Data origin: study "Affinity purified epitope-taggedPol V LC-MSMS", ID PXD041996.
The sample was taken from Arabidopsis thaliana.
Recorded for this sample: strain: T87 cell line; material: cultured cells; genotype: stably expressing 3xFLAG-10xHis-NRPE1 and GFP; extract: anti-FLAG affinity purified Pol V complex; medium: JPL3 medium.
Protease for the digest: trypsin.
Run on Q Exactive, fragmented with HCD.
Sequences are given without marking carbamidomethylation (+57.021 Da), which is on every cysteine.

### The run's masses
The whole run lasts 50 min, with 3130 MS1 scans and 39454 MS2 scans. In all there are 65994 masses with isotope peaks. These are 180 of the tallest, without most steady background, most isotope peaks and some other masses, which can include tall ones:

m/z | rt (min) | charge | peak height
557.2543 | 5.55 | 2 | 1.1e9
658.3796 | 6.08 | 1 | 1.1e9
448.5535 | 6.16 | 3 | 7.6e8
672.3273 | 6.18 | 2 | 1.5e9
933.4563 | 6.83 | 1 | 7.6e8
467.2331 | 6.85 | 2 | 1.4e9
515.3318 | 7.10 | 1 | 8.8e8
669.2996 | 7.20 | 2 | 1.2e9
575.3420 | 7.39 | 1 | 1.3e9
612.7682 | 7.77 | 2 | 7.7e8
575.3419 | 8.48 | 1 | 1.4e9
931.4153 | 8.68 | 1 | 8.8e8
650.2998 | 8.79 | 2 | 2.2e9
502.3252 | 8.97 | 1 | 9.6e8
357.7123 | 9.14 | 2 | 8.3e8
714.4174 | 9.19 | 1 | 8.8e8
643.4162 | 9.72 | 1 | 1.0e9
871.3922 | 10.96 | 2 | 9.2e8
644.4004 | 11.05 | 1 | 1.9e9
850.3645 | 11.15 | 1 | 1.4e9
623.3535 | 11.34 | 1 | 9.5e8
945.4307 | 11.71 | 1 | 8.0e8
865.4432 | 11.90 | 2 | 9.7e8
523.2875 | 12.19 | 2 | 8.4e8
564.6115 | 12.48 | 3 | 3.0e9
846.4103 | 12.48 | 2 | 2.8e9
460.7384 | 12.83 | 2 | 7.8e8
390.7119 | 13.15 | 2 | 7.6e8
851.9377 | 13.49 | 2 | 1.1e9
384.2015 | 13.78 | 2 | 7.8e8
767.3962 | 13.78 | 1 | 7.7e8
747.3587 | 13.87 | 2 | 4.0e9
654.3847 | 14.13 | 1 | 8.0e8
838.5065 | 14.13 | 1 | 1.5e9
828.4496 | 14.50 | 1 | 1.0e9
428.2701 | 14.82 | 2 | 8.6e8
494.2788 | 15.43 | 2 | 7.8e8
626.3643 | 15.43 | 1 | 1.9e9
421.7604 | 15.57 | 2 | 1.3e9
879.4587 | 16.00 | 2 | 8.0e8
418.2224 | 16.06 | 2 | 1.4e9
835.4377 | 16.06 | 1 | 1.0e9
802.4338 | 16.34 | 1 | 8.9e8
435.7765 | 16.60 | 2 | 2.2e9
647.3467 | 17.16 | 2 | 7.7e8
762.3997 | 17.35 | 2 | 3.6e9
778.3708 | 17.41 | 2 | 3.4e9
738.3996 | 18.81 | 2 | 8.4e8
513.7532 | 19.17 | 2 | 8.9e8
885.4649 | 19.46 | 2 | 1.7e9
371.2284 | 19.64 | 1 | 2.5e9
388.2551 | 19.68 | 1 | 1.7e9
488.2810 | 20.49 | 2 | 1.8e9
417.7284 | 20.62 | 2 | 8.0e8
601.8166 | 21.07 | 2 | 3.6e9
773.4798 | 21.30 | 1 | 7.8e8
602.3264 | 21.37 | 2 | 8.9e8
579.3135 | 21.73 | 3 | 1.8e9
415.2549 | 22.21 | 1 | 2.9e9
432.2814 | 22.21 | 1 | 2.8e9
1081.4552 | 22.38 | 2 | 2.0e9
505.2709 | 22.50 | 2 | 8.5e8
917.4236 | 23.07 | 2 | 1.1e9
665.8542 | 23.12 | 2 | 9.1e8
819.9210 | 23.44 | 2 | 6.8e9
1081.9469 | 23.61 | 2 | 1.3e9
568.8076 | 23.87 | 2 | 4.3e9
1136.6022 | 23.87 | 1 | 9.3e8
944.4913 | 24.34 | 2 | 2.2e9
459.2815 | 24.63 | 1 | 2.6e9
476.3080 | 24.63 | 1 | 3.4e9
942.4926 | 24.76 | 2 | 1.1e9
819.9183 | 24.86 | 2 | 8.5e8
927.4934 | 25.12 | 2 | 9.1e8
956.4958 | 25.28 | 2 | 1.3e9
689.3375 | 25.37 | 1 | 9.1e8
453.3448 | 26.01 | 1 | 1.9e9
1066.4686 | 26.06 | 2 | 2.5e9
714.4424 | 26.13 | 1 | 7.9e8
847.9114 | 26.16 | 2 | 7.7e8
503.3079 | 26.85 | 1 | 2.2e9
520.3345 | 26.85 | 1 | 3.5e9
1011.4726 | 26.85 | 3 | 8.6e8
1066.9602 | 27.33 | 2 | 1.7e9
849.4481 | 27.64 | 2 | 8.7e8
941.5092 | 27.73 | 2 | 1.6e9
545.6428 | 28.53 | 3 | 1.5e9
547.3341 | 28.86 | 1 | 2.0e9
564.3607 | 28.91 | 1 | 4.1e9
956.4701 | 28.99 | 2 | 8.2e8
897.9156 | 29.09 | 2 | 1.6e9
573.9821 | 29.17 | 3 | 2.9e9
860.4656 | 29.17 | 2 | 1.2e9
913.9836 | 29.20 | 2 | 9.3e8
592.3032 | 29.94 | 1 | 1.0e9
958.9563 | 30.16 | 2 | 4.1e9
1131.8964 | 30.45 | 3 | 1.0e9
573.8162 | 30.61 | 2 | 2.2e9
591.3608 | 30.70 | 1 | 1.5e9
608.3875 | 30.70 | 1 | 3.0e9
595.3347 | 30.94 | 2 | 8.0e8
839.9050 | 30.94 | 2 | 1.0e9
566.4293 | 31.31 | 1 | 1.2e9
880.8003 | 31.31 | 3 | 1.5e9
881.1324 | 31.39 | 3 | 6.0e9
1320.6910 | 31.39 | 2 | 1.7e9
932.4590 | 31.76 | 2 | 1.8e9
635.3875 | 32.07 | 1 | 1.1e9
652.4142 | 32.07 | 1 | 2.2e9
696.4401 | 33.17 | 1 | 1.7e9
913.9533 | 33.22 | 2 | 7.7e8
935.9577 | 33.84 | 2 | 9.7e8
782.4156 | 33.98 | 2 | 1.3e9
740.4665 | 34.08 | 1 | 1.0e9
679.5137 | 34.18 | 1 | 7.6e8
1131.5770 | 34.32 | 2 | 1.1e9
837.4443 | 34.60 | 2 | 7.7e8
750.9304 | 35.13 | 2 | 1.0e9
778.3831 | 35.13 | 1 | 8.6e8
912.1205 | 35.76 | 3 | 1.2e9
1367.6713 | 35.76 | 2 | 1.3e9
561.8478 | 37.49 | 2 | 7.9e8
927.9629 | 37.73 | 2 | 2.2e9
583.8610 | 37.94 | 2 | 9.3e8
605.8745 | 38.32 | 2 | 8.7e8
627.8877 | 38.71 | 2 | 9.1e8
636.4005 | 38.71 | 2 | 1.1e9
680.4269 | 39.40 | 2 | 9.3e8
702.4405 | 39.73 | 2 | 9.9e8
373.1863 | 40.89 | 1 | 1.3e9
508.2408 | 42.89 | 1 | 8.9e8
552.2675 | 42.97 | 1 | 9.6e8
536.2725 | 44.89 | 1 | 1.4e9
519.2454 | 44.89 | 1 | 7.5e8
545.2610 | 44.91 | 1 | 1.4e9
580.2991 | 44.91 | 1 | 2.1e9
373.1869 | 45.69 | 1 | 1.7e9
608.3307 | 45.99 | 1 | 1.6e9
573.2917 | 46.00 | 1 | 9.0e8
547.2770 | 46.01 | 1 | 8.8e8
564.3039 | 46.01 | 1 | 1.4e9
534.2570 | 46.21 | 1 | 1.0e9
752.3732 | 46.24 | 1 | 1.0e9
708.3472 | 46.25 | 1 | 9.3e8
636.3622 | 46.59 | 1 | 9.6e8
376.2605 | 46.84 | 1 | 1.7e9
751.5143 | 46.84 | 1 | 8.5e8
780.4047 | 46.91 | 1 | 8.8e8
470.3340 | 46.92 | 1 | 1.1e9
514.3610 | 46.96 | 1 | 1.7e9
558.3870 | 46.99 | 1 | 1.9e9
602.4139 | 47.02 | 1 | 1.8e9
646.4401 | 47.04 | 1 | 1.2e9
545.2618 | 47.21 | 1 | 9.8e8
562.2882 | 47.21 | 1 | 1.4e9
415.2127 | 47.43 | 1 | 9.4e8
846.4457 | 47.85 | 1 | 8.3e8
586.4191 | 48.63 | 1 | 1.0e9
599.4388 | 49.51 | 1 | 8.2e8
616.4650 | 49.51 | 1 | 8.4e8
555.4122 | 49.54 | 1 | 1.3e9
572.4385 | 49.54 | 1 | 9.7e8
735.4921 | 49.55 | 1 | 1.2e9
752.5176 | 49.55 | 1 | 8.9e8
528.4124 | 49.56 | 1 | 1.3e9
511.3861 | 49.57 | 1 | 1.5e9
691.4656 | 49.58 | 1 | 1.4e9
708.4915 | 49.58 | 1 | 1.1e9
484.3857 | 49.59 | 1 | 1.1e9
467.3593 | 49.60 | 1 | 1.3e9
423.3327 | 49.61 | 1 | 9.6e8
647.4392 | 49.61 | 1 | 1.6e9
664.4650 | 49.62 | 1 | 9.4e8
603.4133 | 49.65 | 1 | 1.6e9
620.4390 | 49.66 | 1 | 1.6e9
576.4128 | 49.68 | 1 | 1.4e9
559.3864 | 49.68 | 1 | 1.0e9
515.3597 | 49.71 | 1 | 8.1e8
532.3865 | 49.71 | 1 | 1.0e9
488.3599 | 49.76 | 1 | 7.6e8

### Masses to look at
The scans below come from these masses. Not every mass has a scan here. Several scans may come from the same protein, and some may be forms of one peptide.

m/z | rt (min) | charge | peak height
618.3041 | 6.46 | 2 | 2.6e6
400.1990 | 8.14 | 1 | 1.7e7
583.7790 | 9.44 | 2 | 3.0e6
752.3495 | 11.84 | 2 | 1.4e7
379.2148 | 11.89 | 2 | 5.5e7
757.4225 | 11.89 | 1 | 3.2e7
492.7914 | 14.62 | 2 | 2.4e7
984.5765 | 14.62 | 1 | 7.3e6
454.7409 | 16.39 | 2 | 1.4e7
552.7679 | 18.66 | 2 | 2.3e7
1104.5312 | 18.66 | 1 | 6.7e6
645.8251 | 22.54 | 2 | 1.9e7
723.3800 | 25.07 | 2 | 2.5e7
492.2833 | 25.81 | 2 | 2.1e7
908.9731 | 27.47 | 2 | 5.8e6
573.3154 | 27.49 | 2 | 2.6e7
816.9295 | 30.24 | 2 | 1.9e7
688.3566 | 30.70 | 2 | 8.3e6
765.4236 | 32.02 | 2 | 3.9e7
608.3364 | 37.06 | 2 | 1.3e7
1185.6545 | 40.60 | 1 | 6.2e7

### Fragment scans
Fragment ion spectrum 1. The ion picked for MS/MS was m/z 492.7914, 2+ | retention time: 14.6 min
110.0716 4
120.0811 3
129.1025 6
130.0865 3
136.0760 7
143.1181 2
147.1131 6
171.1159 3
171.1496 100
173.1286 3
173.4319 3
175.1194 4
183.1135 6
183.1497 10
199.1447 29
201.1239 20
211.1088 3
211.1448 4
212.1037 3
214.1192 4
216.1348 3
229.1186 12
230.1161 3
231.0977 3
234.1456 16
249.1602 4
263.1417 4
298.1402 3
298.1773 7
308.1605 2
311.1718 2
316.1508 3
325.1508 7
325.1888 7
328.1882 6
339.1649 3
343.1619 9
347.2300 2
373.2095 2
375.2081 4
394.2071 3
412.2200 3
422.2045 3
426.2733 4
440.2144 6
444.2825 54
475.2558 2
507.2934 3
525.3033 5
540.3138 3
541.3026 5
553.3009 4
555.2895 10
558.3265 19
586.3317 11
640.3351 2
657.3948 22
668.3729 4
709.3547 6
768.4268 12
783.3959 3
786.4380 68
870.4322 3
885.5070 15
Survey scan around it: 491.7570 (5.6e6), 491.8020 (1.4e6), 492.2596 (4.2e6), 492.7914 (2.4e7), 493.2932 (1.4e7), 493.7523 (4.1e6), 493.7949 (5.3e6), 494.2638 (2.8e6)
Proposed peptide: VVEVNPISK - 99%
Source protein: Prostaglandin E synthase 2 (C24_LOCUS24223, A0A5S9YBA4)
What each peak is: 171.1496 is a_2; 786.4380 is y_7; 444.2825 is y_4; 199.1447 is b_2; 657.3948 is y_6; 201.1239 is int(IS); 558.3265 is y_5; 234.1456 is y_2; 885.5070 is y_8; 229.1186 is int(VE); 768.4268 is y_7-18; 183.1497 is int(PI-28); 343.1619 is int(EVN); 325.1508 is int(EVN-18); 298.1773 is int(PIS); 325.1888 is int(NPI); 440.2144 is int(EVNP); 129.1025 is y_1-18; 147.1131 is y_1; 183.1135 is int(IS-18); 328.1882 is b_3; 541.3026 is b_5; 214.1192 is int(VN); 211.1448 is int(PI); 426.2733 is y_4-18; 130.0865 is y_1-17; 216.1348 is y_2-18; 212.1037 is int(NP); 211.1088 is int(VE-18); 540.3138 is y_5-18; 173.1286 is int(IS-28); 412.2200 is int(NPIS); 347.2300 is y_3; 311.1718 is int(VNP)

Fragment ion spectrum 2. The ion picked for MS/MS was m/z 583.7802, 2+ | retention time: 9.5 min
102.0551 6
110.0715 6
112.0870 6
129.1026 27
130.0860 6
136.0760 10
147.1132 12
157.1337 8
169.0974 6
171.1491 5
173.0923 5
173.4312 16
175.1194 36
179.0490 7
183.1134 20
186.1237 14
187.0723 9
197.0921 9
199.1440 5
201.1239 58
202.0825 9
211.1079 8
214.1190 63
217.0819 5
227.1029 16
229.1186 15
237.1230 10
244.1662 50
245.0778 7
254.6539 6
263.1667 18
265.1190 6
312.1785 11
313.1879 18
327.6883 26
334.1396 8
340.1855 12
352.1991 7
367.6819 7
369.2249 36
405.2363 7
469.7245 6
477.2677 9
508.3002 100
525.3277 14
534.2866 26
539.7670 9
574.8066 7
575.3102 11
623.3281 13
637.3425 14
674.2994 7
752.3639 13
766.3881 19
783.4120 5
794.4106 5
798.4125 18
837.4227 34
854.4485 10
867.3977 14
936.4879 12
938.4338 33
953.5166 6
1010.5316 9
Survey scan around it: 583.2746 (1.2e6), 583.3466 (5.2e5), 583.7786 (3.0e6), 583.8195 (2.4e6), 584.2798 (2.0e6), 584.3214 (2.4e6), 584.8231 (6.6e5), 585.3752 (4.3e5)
Proposed peptide: EVADEDPVHR - 99%
Source protein: UBP1-associated protein 2A (UBA2A, Q9LES2)
What each peak is: 508.3002 is y_4; 201.1239 is a_2; 175.1194 is y_1; 938.4338 is y_8; 229.1186 is b_2; 867.3977 is y_7; 752.3639 is y_6; 623.3281 is y_5; 312.1785 is y_2; 211.1079 is b_2-18; 367.6819 is y_6-18^2+; 110.0715 is immonium H; 112.0870 is immonium R-17; 102.0551 is a_1; 469.7245 is y_8^2+
Probably mixed in: VNVAEERPPR (2+), giving 214.1190 is b_2; 313.1879 is b_3; 369.2249 is y_3; 525.3277 is y_4; 783.4120 is y_6; 798.4125 is b_7; 854.4485 is y_7; 953.5166 is y_8

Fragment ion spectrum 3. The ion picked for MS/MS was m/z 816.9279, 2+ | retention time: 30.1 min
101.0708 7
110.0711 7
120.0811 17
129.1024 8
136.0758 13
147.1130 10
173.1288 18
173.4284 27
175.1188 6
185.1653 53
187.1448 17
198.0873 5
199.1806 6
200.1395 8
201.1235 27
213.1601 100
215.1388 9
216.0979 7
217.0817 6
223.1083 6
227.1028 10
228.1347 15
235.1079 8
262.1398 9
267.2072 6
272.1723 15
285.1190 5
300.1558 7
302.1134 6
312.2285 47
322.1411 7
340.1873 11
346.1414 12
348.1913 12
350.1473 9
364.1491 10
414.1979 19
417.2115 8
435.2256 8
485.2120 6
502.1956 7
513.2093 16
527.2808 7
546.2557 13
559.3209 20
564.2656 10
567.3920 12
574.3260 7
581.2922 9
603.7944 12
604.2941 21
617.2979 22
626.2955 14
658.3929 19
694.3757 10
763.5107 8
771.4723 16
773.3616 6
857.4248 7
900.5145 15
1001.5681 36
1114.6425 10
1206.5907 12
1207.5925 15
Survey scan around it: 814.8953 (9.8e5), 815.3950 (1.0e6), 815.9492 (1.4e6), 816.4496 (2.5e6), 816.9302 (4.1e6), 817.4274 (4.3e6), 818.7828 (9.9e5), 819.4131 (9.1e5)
Proposed peptide: GASSSEITEIVSTVPR - 99%
Source protein: a variant or close relative of F19K23.6 protein (F19K23.6, O04578)
What each peak is: 1001.5681 is y_9; 559.3209 is y_5; 658.3929 is y_6; 771.4723 is y_7; 272.1723 is y_2; 900.5145 is y_8; 1114.6425 is y_10; 101.0708 is a_2; 216.0979 is b_3; 175.1188 is y_1; 285.1190 is b_4-18; 198.0873 is b_3-18

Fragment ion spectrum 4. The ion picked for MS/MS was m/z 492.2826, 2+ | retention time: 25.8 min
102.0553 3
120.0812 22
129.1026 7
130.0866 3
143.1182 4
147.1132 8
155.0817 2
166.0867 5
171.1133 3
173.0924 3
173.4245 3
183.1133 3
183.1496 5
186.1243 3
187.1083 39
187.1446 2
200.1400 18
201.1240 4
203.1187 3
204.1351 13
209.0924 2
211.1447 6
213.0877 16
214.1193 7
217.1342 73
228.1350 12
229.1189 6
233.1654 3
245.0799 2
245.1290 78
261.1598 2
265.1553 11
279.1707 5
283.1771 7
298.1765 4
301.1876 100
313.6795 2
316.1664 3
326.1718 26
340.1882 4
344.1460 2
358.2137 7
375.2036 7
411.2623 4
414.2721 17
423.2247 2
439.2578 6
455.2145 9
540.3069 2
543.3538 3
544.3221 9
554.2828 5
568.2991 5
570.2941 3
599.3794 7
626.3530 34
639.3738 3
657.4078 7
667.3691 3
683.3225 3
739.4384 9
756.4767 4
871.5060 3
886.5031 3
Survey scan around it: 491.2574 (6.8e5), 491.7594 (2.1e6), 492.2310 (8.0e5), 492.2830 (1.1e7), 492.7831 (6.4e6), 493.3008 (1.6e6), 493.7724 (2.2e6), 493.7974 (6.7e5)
Proposed peptide: PFIPDIPGK - 99%
Source protein: Glutathione reductase, chloroplastic (EMB2360, P42770)
What each peak is: 301.1876 is y_3; 245.1290 is b_2; 217.1342 is a_2; 187.1083 is y_2-17; 626.3530 is y_6; 326.1718 is int(IPD); 120.0812 is immonium F; 414.2721 is y_4; 213.0877 is int(PD); 204.1351 is y_2; 265.1553 is y_5^2+; 739.4384 is y_7; 147.1132 is y_1; 283.1771 is y_3-18; 358.2137 is b_3; 129.1026 is y_1-18; 211.1447 is int(IP); 229.1189 is int(DI); 439.2578 is int(IPDI); 183.1496 is int(IP-28); 201.1240 is int(DI-28); 186.1243 is y_2-18; 570.2941 is b_5; 130.0866 is y_1-17; 233.1654 is int(FI-28); 886.5031 is y_8; 313.6795 is y_6^2+; 155.0817 is int(PG); 261.1598 is int(FI); 423.2247 is int(PDIP)

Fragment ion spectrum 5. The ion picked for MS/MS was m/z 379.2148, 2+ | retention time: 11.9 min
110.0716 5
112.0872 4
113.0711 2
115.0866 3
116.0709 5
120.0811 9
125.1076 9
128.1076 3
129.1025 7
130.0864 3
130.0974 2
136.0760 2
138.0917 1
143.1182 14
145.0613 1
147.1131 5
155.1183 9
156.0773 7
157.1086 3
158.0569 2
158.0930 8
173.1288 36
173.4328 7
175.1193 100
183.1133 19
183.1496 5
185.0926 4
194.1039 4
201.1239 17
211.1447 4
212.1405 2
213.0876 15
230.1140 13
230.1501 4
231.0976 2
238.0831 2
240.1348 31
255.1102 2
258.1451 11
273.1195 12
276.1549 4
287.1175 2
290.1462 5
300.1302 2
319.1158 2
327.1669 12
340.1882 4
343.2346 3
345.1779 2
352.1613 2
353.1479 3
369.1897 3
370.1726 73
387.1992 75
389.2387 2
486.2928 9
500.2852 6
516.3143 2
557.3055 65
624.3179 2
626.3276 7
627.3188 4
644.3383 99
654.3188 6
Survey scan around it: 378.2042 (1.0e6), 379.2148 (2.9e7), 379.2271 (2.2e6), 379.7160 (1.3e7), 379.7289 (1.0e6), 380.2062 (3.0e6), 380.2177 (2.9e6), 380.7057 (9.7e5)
Proposed peptide: LSGLPDR - 99%
Source protein: Glutathione reductase, chloroplastic (EMB2360, P42770)
What each peak is: 175.1193 is y_1; 644.3383 is y_6; 387.1992 is y_3; 370.1726 is y_3-17; 557.3055 is y_5; 173.1288 is a_2; 240.1348 is b_3-18; 183.1133 is b_2-18; 201.1239 is b_2; 213.0876 is int(PD); 273.1195 is y_2-17; 258.1451 is b_3; 158.0930 is y_1-17; 626.3276 is y_6-18; 500.2852 is y_4; 290.1462 is y_2; 183.1496 is int(LP-28); 230.1501 is a_3; 185.0926 is int(PD-28); 211.1447 is int(LP); 112.0872 is immonium R-17; 369.1897 is y_3-18; 157.1086 is y_1-18; 145.0613 is int(SG)

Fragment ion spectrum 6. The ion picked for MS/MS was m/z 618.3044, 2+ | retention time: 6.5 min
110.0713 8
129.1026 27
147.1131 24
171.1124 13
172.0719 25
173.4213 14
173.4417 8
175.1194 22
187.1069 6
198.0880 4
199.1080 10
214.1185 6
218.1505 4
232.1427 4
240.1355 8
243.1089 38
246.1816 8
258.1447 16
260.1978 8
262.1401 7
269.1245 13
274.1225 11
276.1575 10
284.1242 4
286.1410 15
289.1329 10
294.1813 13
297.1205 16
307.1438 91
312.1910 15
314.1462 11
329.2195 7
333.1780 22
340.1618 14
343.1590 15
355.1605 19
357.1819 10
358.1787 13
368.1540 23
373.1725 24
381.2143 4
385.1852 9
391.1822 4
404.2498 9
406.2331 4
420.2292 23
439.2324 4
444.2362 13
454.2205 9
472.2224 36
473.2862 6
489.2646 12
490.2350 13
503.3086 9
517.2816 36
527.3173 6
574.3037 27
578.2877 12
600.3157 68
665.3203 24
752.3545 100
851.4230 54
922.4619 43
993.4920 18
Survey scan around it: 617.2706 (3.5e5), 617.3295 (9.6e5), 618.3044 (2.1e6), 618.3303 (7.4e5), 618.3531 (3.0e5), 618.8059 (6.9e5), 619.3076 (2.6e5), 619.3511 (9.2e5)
Proposed peptide: GNAAAVSSSSQTR - 99%
Source protein: Pentatricopeptide repeat-containing protein At2g18520, mitochondrial (At2g18520, Q9ZU67)
What each peak is: 752.3545 is y_7; 851.4230 is y_8; 922.4619 is y_9; 243.1089 is b_3; 172.0719 is b_2; 665.3203 is y_6; 368.1540 is b_5-17; 175.1194 is y_1; 993.4920 is y_10; 258.1447 is int(AVS); 297.1205 is b_4-17; 578.2877 is y_5; 314.1462 is b_4; 385.1852 is b_5; 240.1355 is int(AVS-18); 214.1185 is int(AAA)

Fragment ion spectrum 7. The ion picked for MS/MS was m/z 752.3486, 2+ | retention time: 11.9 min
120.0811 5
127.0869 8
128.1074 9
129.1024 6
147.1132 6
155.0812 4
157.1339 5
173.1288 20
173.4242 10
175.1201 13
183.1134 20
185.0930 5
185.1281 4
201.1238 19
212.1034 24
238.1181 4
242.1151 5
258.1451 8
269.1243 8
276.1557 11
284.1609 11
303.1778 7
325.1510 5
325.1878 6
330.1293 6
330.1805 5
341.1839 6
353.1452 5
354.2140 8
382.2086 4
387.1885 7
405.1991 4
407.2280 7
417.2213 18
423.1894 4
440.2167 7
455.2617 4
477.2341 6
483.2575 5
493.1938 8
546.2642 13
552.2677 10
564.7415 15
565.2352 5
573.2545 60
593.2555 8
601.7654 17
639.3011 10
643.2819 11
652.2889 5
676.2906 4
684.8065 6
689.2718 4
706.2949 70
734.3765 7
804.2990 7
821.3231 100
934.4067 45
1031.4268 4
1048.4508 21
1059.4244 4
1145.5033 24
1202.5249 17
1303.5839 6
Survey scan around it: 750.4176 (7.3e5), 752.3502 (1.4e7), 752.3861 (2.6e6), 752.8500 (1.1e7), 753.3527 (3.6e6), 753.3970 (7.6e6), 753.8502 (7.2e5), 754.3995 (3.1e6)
Proposed peptide: VTTGPNLDCENQR - 99%
Source protein: Glycoside hydrolase family 19 catalytic domain-containing protein (At4g01700, A0A654FL20)
What each peak is: 821.3231 is y_6; 706.2949 is y_5; 573.2545 is y_9^2+; 934.4067 is y_7; 1145.5033 is y_9; 212.1034 is int(PN); 1048.4508 is y_8; 173.1288 is a_2; 183.1134 is b_2-18; 201.1238 is b_2; 417.2213 is y_3; 601.7654 is y_10^2+; 1202.5249 is y_10; 564.7415 is y_9-17^2+; 175.1201 is y_1; 546.2642 is y_4; 284.1609 is b_3-18; 643.2819 is y_11-18^2+; 269.1243 is int(GPN); 593.2555 is y_10-17^2+; 127.0869 is int(GP-28); 303.1778 is y_2; 440.2167 is int(PNLD); 804.2990 is y_6-17; 341.1839 is b_4-18; 1303.5839 is y_11; 325.1878 is int(PNL); 652.2889 is y_11^2+; 382.2086 is int(GPNL); 1031.4268 is y_8-17; 155.0812 is int(GP); 689.2718 is y_5-17

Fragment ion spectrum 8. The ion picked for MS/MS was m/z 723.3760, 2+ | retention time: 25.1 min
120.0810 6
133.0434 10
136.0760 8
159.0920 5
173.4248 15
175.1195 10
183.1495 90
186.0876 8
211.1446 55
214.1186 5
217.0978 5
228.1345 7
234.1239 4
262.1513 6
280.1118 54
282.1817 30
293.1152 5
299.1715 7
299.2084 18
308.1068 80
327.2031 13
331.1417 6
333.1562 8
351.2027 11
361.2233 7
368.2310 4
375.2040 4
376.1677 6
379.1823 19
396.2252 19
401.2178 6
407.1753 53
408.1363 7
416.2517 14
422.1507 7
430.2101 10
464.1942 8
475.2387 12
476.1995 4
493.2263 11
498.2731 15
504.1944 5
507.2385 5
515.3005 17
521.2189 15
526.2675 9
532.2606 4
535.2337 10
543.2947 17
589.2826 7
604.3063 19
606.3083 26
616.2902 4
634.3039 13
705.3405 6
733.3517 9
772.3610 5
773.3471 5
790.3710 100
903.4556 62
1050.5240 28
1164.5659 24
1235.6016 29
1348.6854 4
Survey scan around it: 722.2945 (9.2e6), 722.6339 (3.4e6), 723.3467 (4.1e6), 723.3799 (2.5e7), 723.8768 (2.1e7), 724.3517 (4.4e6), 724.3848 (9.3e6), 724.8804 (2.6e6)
Proposed peptide: PLANFIGENEVSR - 99%
Source protein: hypothetical protein (At2g35605, A0A178VYP2)
What each peak is: 790.3710 is y_7; 183.1495 is a_2; 903.4556 is y_8; 211.1446 is b_2; 282.1817 is b_3; 1235.6016 is y_11; 1050.5240 is y_9; 1164.5659 is y_10; 604.3063 is y_5; 396.2252 is b_4; 543.2947 is b_5; 515.3005 is a_5; 175.1195 is y_1; 526.2675 is b_5-17; 733.3517 is y_6; 333.1562 is int(ANF); 186.0876 is int(AN); 299.1715 is int(LAN); 361.2233 is y_3; 262.1513 is y_2; 120.0810 is immonium F; 773.3471 is y_7-17; 772.3610 is y_7-18; 1348.6854 is y_12; 375.2040 is int(NFI); 368.2310 is a_4

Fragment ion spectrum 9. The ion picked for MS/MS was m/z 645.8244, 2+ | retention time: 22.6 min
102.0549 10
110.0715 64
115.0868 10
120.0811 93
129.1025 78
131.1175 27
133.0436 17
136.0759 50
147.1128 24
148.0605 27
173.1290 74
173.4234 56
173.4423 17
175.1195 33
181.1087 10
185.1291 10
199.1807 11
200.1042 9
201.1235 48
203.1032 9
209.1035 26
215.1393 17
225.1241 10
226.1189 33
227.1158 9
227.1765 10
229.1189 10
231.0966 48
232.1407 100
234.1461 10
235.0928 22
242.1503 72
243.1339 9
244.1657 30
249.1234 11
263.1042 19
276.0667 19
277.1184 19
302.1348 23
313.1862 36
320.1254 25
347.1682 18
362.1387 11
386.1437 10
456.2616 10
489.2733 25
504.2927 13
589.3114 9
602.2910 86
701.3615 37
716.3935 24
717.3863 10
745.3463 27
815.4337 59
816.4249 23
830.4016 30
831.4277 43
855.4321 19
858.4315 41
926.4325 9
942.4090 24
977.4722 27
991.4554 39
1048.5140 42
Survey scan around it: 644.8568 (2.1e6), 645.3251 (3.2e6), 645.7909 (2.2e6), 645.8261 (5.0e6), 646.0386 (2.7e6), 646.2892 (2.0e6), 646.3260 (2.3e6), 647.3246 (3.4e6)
Proposed peptide: SIVCDAVEIER - 99%
Source protein: Ribonucleoside-diphosphate reductase small chain C (TSO2, Q9LSD0)
What each peak is: 173.1290 is a_2; 201.1235 is b_2; 831.4277 is y_7; 991.4554 is y_8; 175.1195 is y_1; 745.3463 is b_7; 716.3935 is y_6; 133.0436 is immonium C(cam); 102.0549 is immonium E

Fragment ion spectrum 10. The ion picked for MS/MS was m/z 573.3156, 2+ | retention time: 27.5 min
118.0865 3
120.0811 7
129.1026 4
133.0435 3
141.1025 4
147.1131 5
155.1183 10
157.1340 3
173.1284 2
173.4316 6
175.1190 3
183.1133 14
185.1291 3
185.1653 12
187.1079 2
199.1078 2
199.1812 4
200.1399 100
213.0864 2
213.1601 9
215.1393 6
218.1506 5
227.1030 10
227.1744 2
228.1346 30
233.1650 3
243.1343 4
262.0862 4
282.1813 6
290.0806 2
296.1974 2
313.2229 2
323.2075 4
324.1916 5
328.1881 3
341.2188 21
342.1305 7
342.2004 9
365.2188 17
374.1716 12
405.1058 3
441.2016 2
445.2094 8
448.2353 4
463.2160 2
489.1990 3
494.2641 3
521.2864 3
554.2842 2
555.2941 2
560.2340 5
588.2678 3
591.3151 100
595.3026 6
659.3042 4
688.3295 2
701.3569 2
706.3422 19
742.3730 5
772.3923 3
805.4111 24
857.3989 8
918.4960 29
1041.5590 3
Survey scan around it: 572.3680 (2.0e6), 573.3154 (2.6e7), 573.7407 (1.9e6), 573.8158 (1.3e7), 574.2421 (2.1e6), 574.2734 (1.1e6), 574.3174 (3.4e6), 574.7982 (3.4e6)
Proposed peptide: NLLVDPEFAK - 99%
Source protein: 6-phosphogluconate dehydrogenase, decarboxylating 2 (PGD2, Q9FWA3)
What each peak is: 591.3151 is y_5; 200.1399 is a_2; 228.1346 is b_2; 918.4960 is y_8; 805.4111 is y_7; 341.2188 is b_3; 706.3422 is y_6; 365.2188 is y_3; 185.1653 is int(LV-28); 374.1716 is int(PEF); 227.1030 is int(PE); 213.1601 is int(LV); 445.2094 is int(PEFA); 342.1305 is int(DPE); 120.0811 is immonium F; 218.1506 is y_2; 147.1131 is y_1; 324.1916 is b_3-17; 323.2075 is b_3-18; 129.1026 is y_1-18; 199.1812 is int(LL-28); 489.1990 is int(DPEF); 494.2641 is y_4; 328.1881 is int(LVD); 199.1078 is int(PE-28); 441.2016 is int(VDPE); 688.3295 is y_6-18; 313.2229 is a_3; 227.1744 is int(LL); 213.0864 is int(DP)

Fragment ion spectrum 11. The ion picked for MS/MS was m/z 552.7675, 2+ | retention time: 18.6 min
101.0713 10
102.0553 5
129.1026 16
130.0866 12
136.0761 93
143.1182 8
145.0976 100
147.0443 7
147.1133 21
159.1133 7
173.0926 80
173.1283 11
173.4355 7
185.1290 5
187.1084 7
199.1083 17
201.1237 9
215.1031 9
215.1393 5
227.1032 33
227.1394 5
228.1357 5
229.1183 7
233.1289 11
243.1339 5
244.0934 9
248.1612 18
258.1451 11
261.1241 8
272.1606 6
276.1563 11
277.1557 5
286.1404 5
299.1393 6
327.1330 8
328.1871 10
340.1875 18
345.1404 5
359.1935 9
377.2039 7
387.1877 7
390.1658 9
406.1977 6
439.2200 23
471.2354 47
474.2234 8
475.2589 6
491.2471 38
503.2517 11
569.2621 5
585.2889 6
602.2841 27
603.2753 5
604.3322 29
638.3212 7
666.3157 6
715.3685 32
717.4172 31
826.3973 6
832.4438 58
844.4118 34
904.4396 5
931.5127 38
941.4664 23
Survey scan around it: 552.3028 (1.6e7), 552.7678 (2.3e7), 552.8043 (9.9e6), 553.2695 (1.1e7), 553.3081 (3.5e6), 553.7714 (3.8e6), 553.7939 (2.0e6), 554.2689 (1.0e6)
Proposed peptide: YPEIYYEK - 99%
Source protein: Isocitrate dehydrogenase [NAD] catalytic subunit 6, mitochondrial (IDH6, Q8LG77)
What each peak is: 136.0761 is immonium Y; 471.2354 is y_7^2+; 844.4118 is y_6; 715.3685 is y_5; 602.2841 is y_4; 941.4664 is y_7; 439.2200 is y_3; 147.1133 is y_1; 340.1875 is int(PEI); 129.1026 is y_1-18; 130.0866 is y_1-17; 276.1563 is y_2; 258.1451 is y_2-18; 233.1289 is a_2; 503.2517 is b_4; 390.1658 is b_3; 261.1241 is b_2; 638.3212 is a_5; 406.1977 is int(EIY); 826.3973 is y_6-18; 666.3157 is b_5; 475.2589 is a_4; 102.0553 is immonium E; 569.2621 is int(EIYY)

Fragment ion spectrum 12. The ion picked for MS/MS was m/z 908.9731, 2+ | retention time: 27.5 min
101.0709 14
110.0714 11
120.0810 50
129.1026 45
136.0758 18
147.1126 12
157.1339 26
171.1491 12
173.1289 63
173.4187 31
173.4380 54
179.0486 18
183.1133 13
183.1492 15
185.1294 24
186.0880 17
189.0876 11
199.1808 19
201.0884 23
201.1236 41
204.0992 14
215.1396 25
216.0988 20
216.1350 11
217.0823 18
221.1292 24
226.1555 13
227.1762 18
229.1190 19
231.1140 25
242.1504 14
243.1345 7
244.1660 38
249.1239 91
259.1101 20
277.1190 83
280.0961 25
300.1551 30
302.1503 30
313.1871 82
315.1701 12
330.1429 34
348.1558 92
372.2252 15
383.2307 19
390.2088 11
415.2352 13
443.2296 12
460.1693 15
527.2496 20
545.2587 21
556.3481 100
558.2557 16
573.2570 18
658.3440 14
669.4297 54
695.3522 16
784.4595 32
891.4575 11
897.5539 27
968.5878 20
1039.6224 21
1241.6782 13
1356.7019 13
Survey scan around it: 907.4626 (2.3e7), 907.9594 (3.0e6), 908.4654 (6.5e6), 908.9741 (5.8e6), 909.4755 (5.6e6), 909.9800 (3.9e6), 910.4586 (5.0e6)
Proposed peptide: EFAIDSDAALDLPSKPK - 99%
Source protein: Glutathione reductase, chloroplastic (EMB2360, P42770)
What each peak is: 556.3481 is y_5; 348.1558 is b_3; 249.1239 is a_2; 277.1190 is b_2; 313.1871 is int(PSK); 669.4297 is y_6; 120.0810 is immonium F; 129.1026 is y_1-18; 201.1236 is int(ID-28); 244.1660 is y_2; 330.1429 is b_3-18; 784.4595 is y_7; 300.1551 is int(AID); 897.5539 is y_8; 157.1339 is int(AI-28); 185.1294 is int(AI); 1039.6224 is y_10; 259.1101 is b_2-18; 968.5878 is y_9; 229.1190 is int(ID); 558.2557 is b_5-18; 1356.7019 is y_13; 226.1555 is y_2-18; 1241.6782 is y_12; 147.1126 is y_1; 443.2296 is b_4-18; 216.1350 is int(SK)

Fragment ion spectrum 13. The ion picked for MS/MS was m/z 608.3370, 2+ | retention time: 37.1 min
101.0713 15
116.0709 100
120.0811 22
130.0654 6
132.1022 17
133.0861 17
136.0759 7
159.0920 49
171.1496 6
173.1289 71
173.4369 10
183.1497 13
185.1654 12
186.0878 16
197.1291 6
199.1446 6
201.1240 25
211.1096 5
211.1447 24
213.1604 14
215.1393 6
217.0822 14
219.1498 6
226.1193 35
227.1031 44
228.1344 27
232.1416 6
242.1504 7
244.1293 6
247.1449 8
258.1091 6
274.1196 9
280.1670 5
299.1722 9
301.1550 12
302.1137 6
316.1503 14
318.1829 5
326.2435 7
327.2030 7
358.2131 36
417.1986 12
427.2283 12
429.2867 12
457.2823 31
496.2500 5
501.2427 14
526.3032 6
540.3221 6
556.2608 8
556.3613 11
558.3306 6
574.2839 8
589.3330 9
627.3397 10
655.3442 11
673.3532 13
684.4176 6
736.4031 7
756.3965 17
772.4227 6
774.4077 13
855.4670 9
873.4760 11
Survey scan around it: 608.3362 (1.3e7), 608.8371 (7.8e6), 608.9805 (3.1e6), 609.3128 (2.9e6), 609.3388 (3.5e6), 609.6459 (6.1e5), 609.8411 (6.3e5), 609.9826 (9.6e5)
Proposed peptide: SLDTPLFVVQP - 99%
Source protein: Biotin carboxyl carrier protein of acetyl-CoA carboxylase 1, chloroplastic (BCCP1, Q42533)
What each peak is: 116.0709 is y_1; 173.1289 is a_2; 227.1031 is y_2-17; 358.2131 is int(PLF); 226.1193 is y_2-18; 457.2823 is int(PLFV); 201.1240 is b_2; 120.0811 is immonium F; 756.3965 is b_7-18; 101.0713 is immonium Q; 316.1503 is b_3; 774.4077 is b_7; 417.1986 is b_4; 873.4760 is b_8; 627.3397 is b_6; 589.3330 is y_5; 855.4670 is b_8-18; 327.2030 is int(VVQ); 244.1293 is y_2; 496.2500 is b_5-18

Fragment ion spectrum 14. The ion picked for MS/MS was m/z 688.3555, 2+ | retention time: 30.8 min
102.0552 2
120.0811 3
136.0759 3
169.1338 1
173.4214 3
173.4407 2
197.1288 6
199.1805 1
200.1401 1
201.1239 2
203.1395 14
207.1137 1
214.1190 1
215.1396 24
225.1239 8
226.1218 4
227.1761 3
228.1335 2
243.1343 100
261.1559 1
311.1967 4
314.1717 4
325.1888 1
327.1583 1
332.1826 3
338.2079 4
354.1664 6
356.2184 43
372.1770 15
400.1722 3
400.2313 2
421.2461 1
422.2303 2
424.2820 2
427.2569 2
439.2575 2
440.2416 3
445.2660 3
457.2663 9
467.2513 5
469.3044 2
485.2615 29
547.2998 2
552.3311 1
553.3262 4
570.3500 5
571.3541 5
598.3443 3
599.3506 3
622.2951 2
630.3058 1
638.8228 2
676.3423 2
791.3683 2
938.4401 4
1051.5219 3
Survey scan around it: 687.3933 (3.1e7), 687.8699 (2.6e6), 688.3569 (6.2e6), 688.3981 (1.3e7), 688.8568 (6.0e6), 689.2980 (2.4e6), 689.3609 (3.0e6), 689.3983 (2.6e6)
Proposed peptide: VPQLFDEFPQR - 90%
Source protein: Pentatricopeptide repeat-containing protein At2g18520, mitochondrial (At2g18520, Q9ZU67)
What each peak is: 197.1288 is b_2; 938.4401 is y_7; 120.0811 is immonium F; 1051.5219 is y_8; 676.3423 is y_5; 791.3683 is y_6; 102.0552 is immonium E; 547.2998 is y_4; 400.2313 is y_3; 638.8228 is y_10^2+; 421.2461 is b_4-17; 169.1338 is a_2; 630.3058 is y_10-17^2+; 325.1888 is b_3

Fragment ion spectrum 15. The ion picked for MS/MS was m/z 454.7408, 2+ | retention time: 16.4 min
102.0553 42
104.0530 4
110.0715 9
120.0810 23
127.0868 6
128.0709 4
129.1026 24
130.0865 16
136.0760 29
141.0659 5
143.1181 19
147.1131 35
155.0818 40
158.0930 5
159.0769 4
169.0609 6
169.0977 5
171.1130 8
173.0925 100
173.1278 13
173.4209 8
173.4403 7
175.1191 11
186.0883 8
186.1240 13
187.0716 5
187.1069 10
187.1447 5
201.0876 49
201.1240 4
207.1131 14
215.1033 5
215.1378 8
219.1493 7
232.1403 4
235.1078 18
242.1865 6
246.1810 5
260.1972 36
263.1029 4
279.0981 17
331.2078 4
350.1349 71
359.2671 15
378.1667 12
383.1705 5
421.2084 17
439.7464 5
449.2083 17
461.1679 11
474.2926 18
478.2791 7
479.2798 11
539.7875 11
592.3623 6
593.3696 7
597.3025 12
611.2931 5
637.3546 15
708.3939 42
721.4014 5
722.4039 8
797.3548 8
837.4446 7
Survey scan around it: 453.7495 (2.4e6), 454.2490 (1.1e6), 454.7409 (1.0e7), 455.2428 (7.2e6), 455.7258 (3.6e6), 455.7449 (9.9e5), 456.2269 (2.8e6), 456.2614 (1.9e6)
Proposed peptide: AEAYDVLK - 99%
Source protein: 6-phosphogluconate dehydrogenase, decarboxylating 2 (PGD2, Q9FWA3)
What each peak is: 173.0925 is a_2; 350.1349 is int(AYD); 201.0876 is b_2; 708.3939 is y_6; 102.0553 is immonium E; 260.1972 is y_2; 147.1131 is y_1; 136.0760 is immonium Y; 129.1026 is y_1-18; 474.2926 is y_4; 130.0865 is y_1-17; 637.3546 is y_5; 359.2671 is y_3; 378.1667 is int(YDV); 837.4446 is y_7; 242.1865 is y_2-18

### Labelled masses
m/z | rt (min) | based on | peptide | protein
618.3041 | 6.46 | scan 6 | GNAAAVSSSSQTR | At2g18520
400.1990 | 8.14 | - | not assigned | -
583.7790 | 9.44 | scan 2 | EVADEDPVHR | UBA2A
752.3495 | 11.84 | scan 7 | VTTGPNLDCENQR | Glycoside hydrolase family 19 catalytic domain-containing protein (A0A654FL20)
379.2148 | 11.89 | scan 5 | LSGLPDR | EMB2360
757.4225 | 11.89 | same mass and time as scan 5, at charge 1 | LSGLPDR | EMB2360
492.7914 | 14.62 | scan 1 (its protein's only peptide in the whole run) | VVEVNPISK | Prostaglandin E synthase 2 (A0A5S9YBA4) (rests on one peptide)
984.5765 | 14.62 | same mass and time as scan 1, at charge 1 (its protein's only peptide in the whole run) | VVEVNPISK | Prostaglandin E synthase 2 (A0A5S9YBA4) (rests on one peptide)
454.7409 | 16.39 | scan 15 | AEAYDVLK | PGD2
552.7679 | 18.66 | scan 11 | YPEIYYEK | IDH6
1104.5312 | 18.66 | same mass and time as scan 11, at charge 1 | YPEIYYEK | IDH6
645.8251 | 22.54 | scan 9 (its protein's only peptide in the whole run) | SIVCDAVEIER | TSO2 (rests on one peptide)
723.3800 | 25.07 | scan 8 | PLANFIGENEVSR | hypothetical protein (A0A178VYP2)
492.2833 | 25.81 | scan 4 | PFIPDIPGK | EMB2360
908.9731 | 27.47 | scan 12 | EFAIDSDAALDLPSKPK | EMB2360
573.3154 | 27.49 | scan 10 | NLLVDPEFAK | PGD2
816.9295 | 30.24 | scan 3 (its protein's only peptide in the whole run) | GASSSEITEIVSTVPR | a variant or close relative of F19K23.6 (rests on one peptide)
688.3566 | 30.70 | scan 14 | VPQLFDEFPQR | At2g18520
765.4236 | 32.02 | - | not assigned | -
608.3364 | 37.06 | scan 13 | SLDTPLFVVQP | BCCP1
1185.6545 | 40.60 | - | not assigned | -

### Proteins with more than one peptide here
- Scans 4, 5 and 12: 3 peptides of Glutathione reductase, chloroplastic (EMB2360, P42770). These scans cover residues 236-261 and 472-478 of its 565 residues.
- Scans 6 and 14: 2 peptides of Pentatricopeptide repeat-containing protein At2g18520, mitochondrial (At2g18520, Q9ZU67). These scans cover residues 156-166 and 395-407 of its 418 residues.
- Scans 10 and 15: 2 peptides of 6-phosphogluconate dehydrogenase, decarboxylating 2 (PGD2, Q9FWA3). These scans cover residues 203-210 and 397-406 of its 486 residues.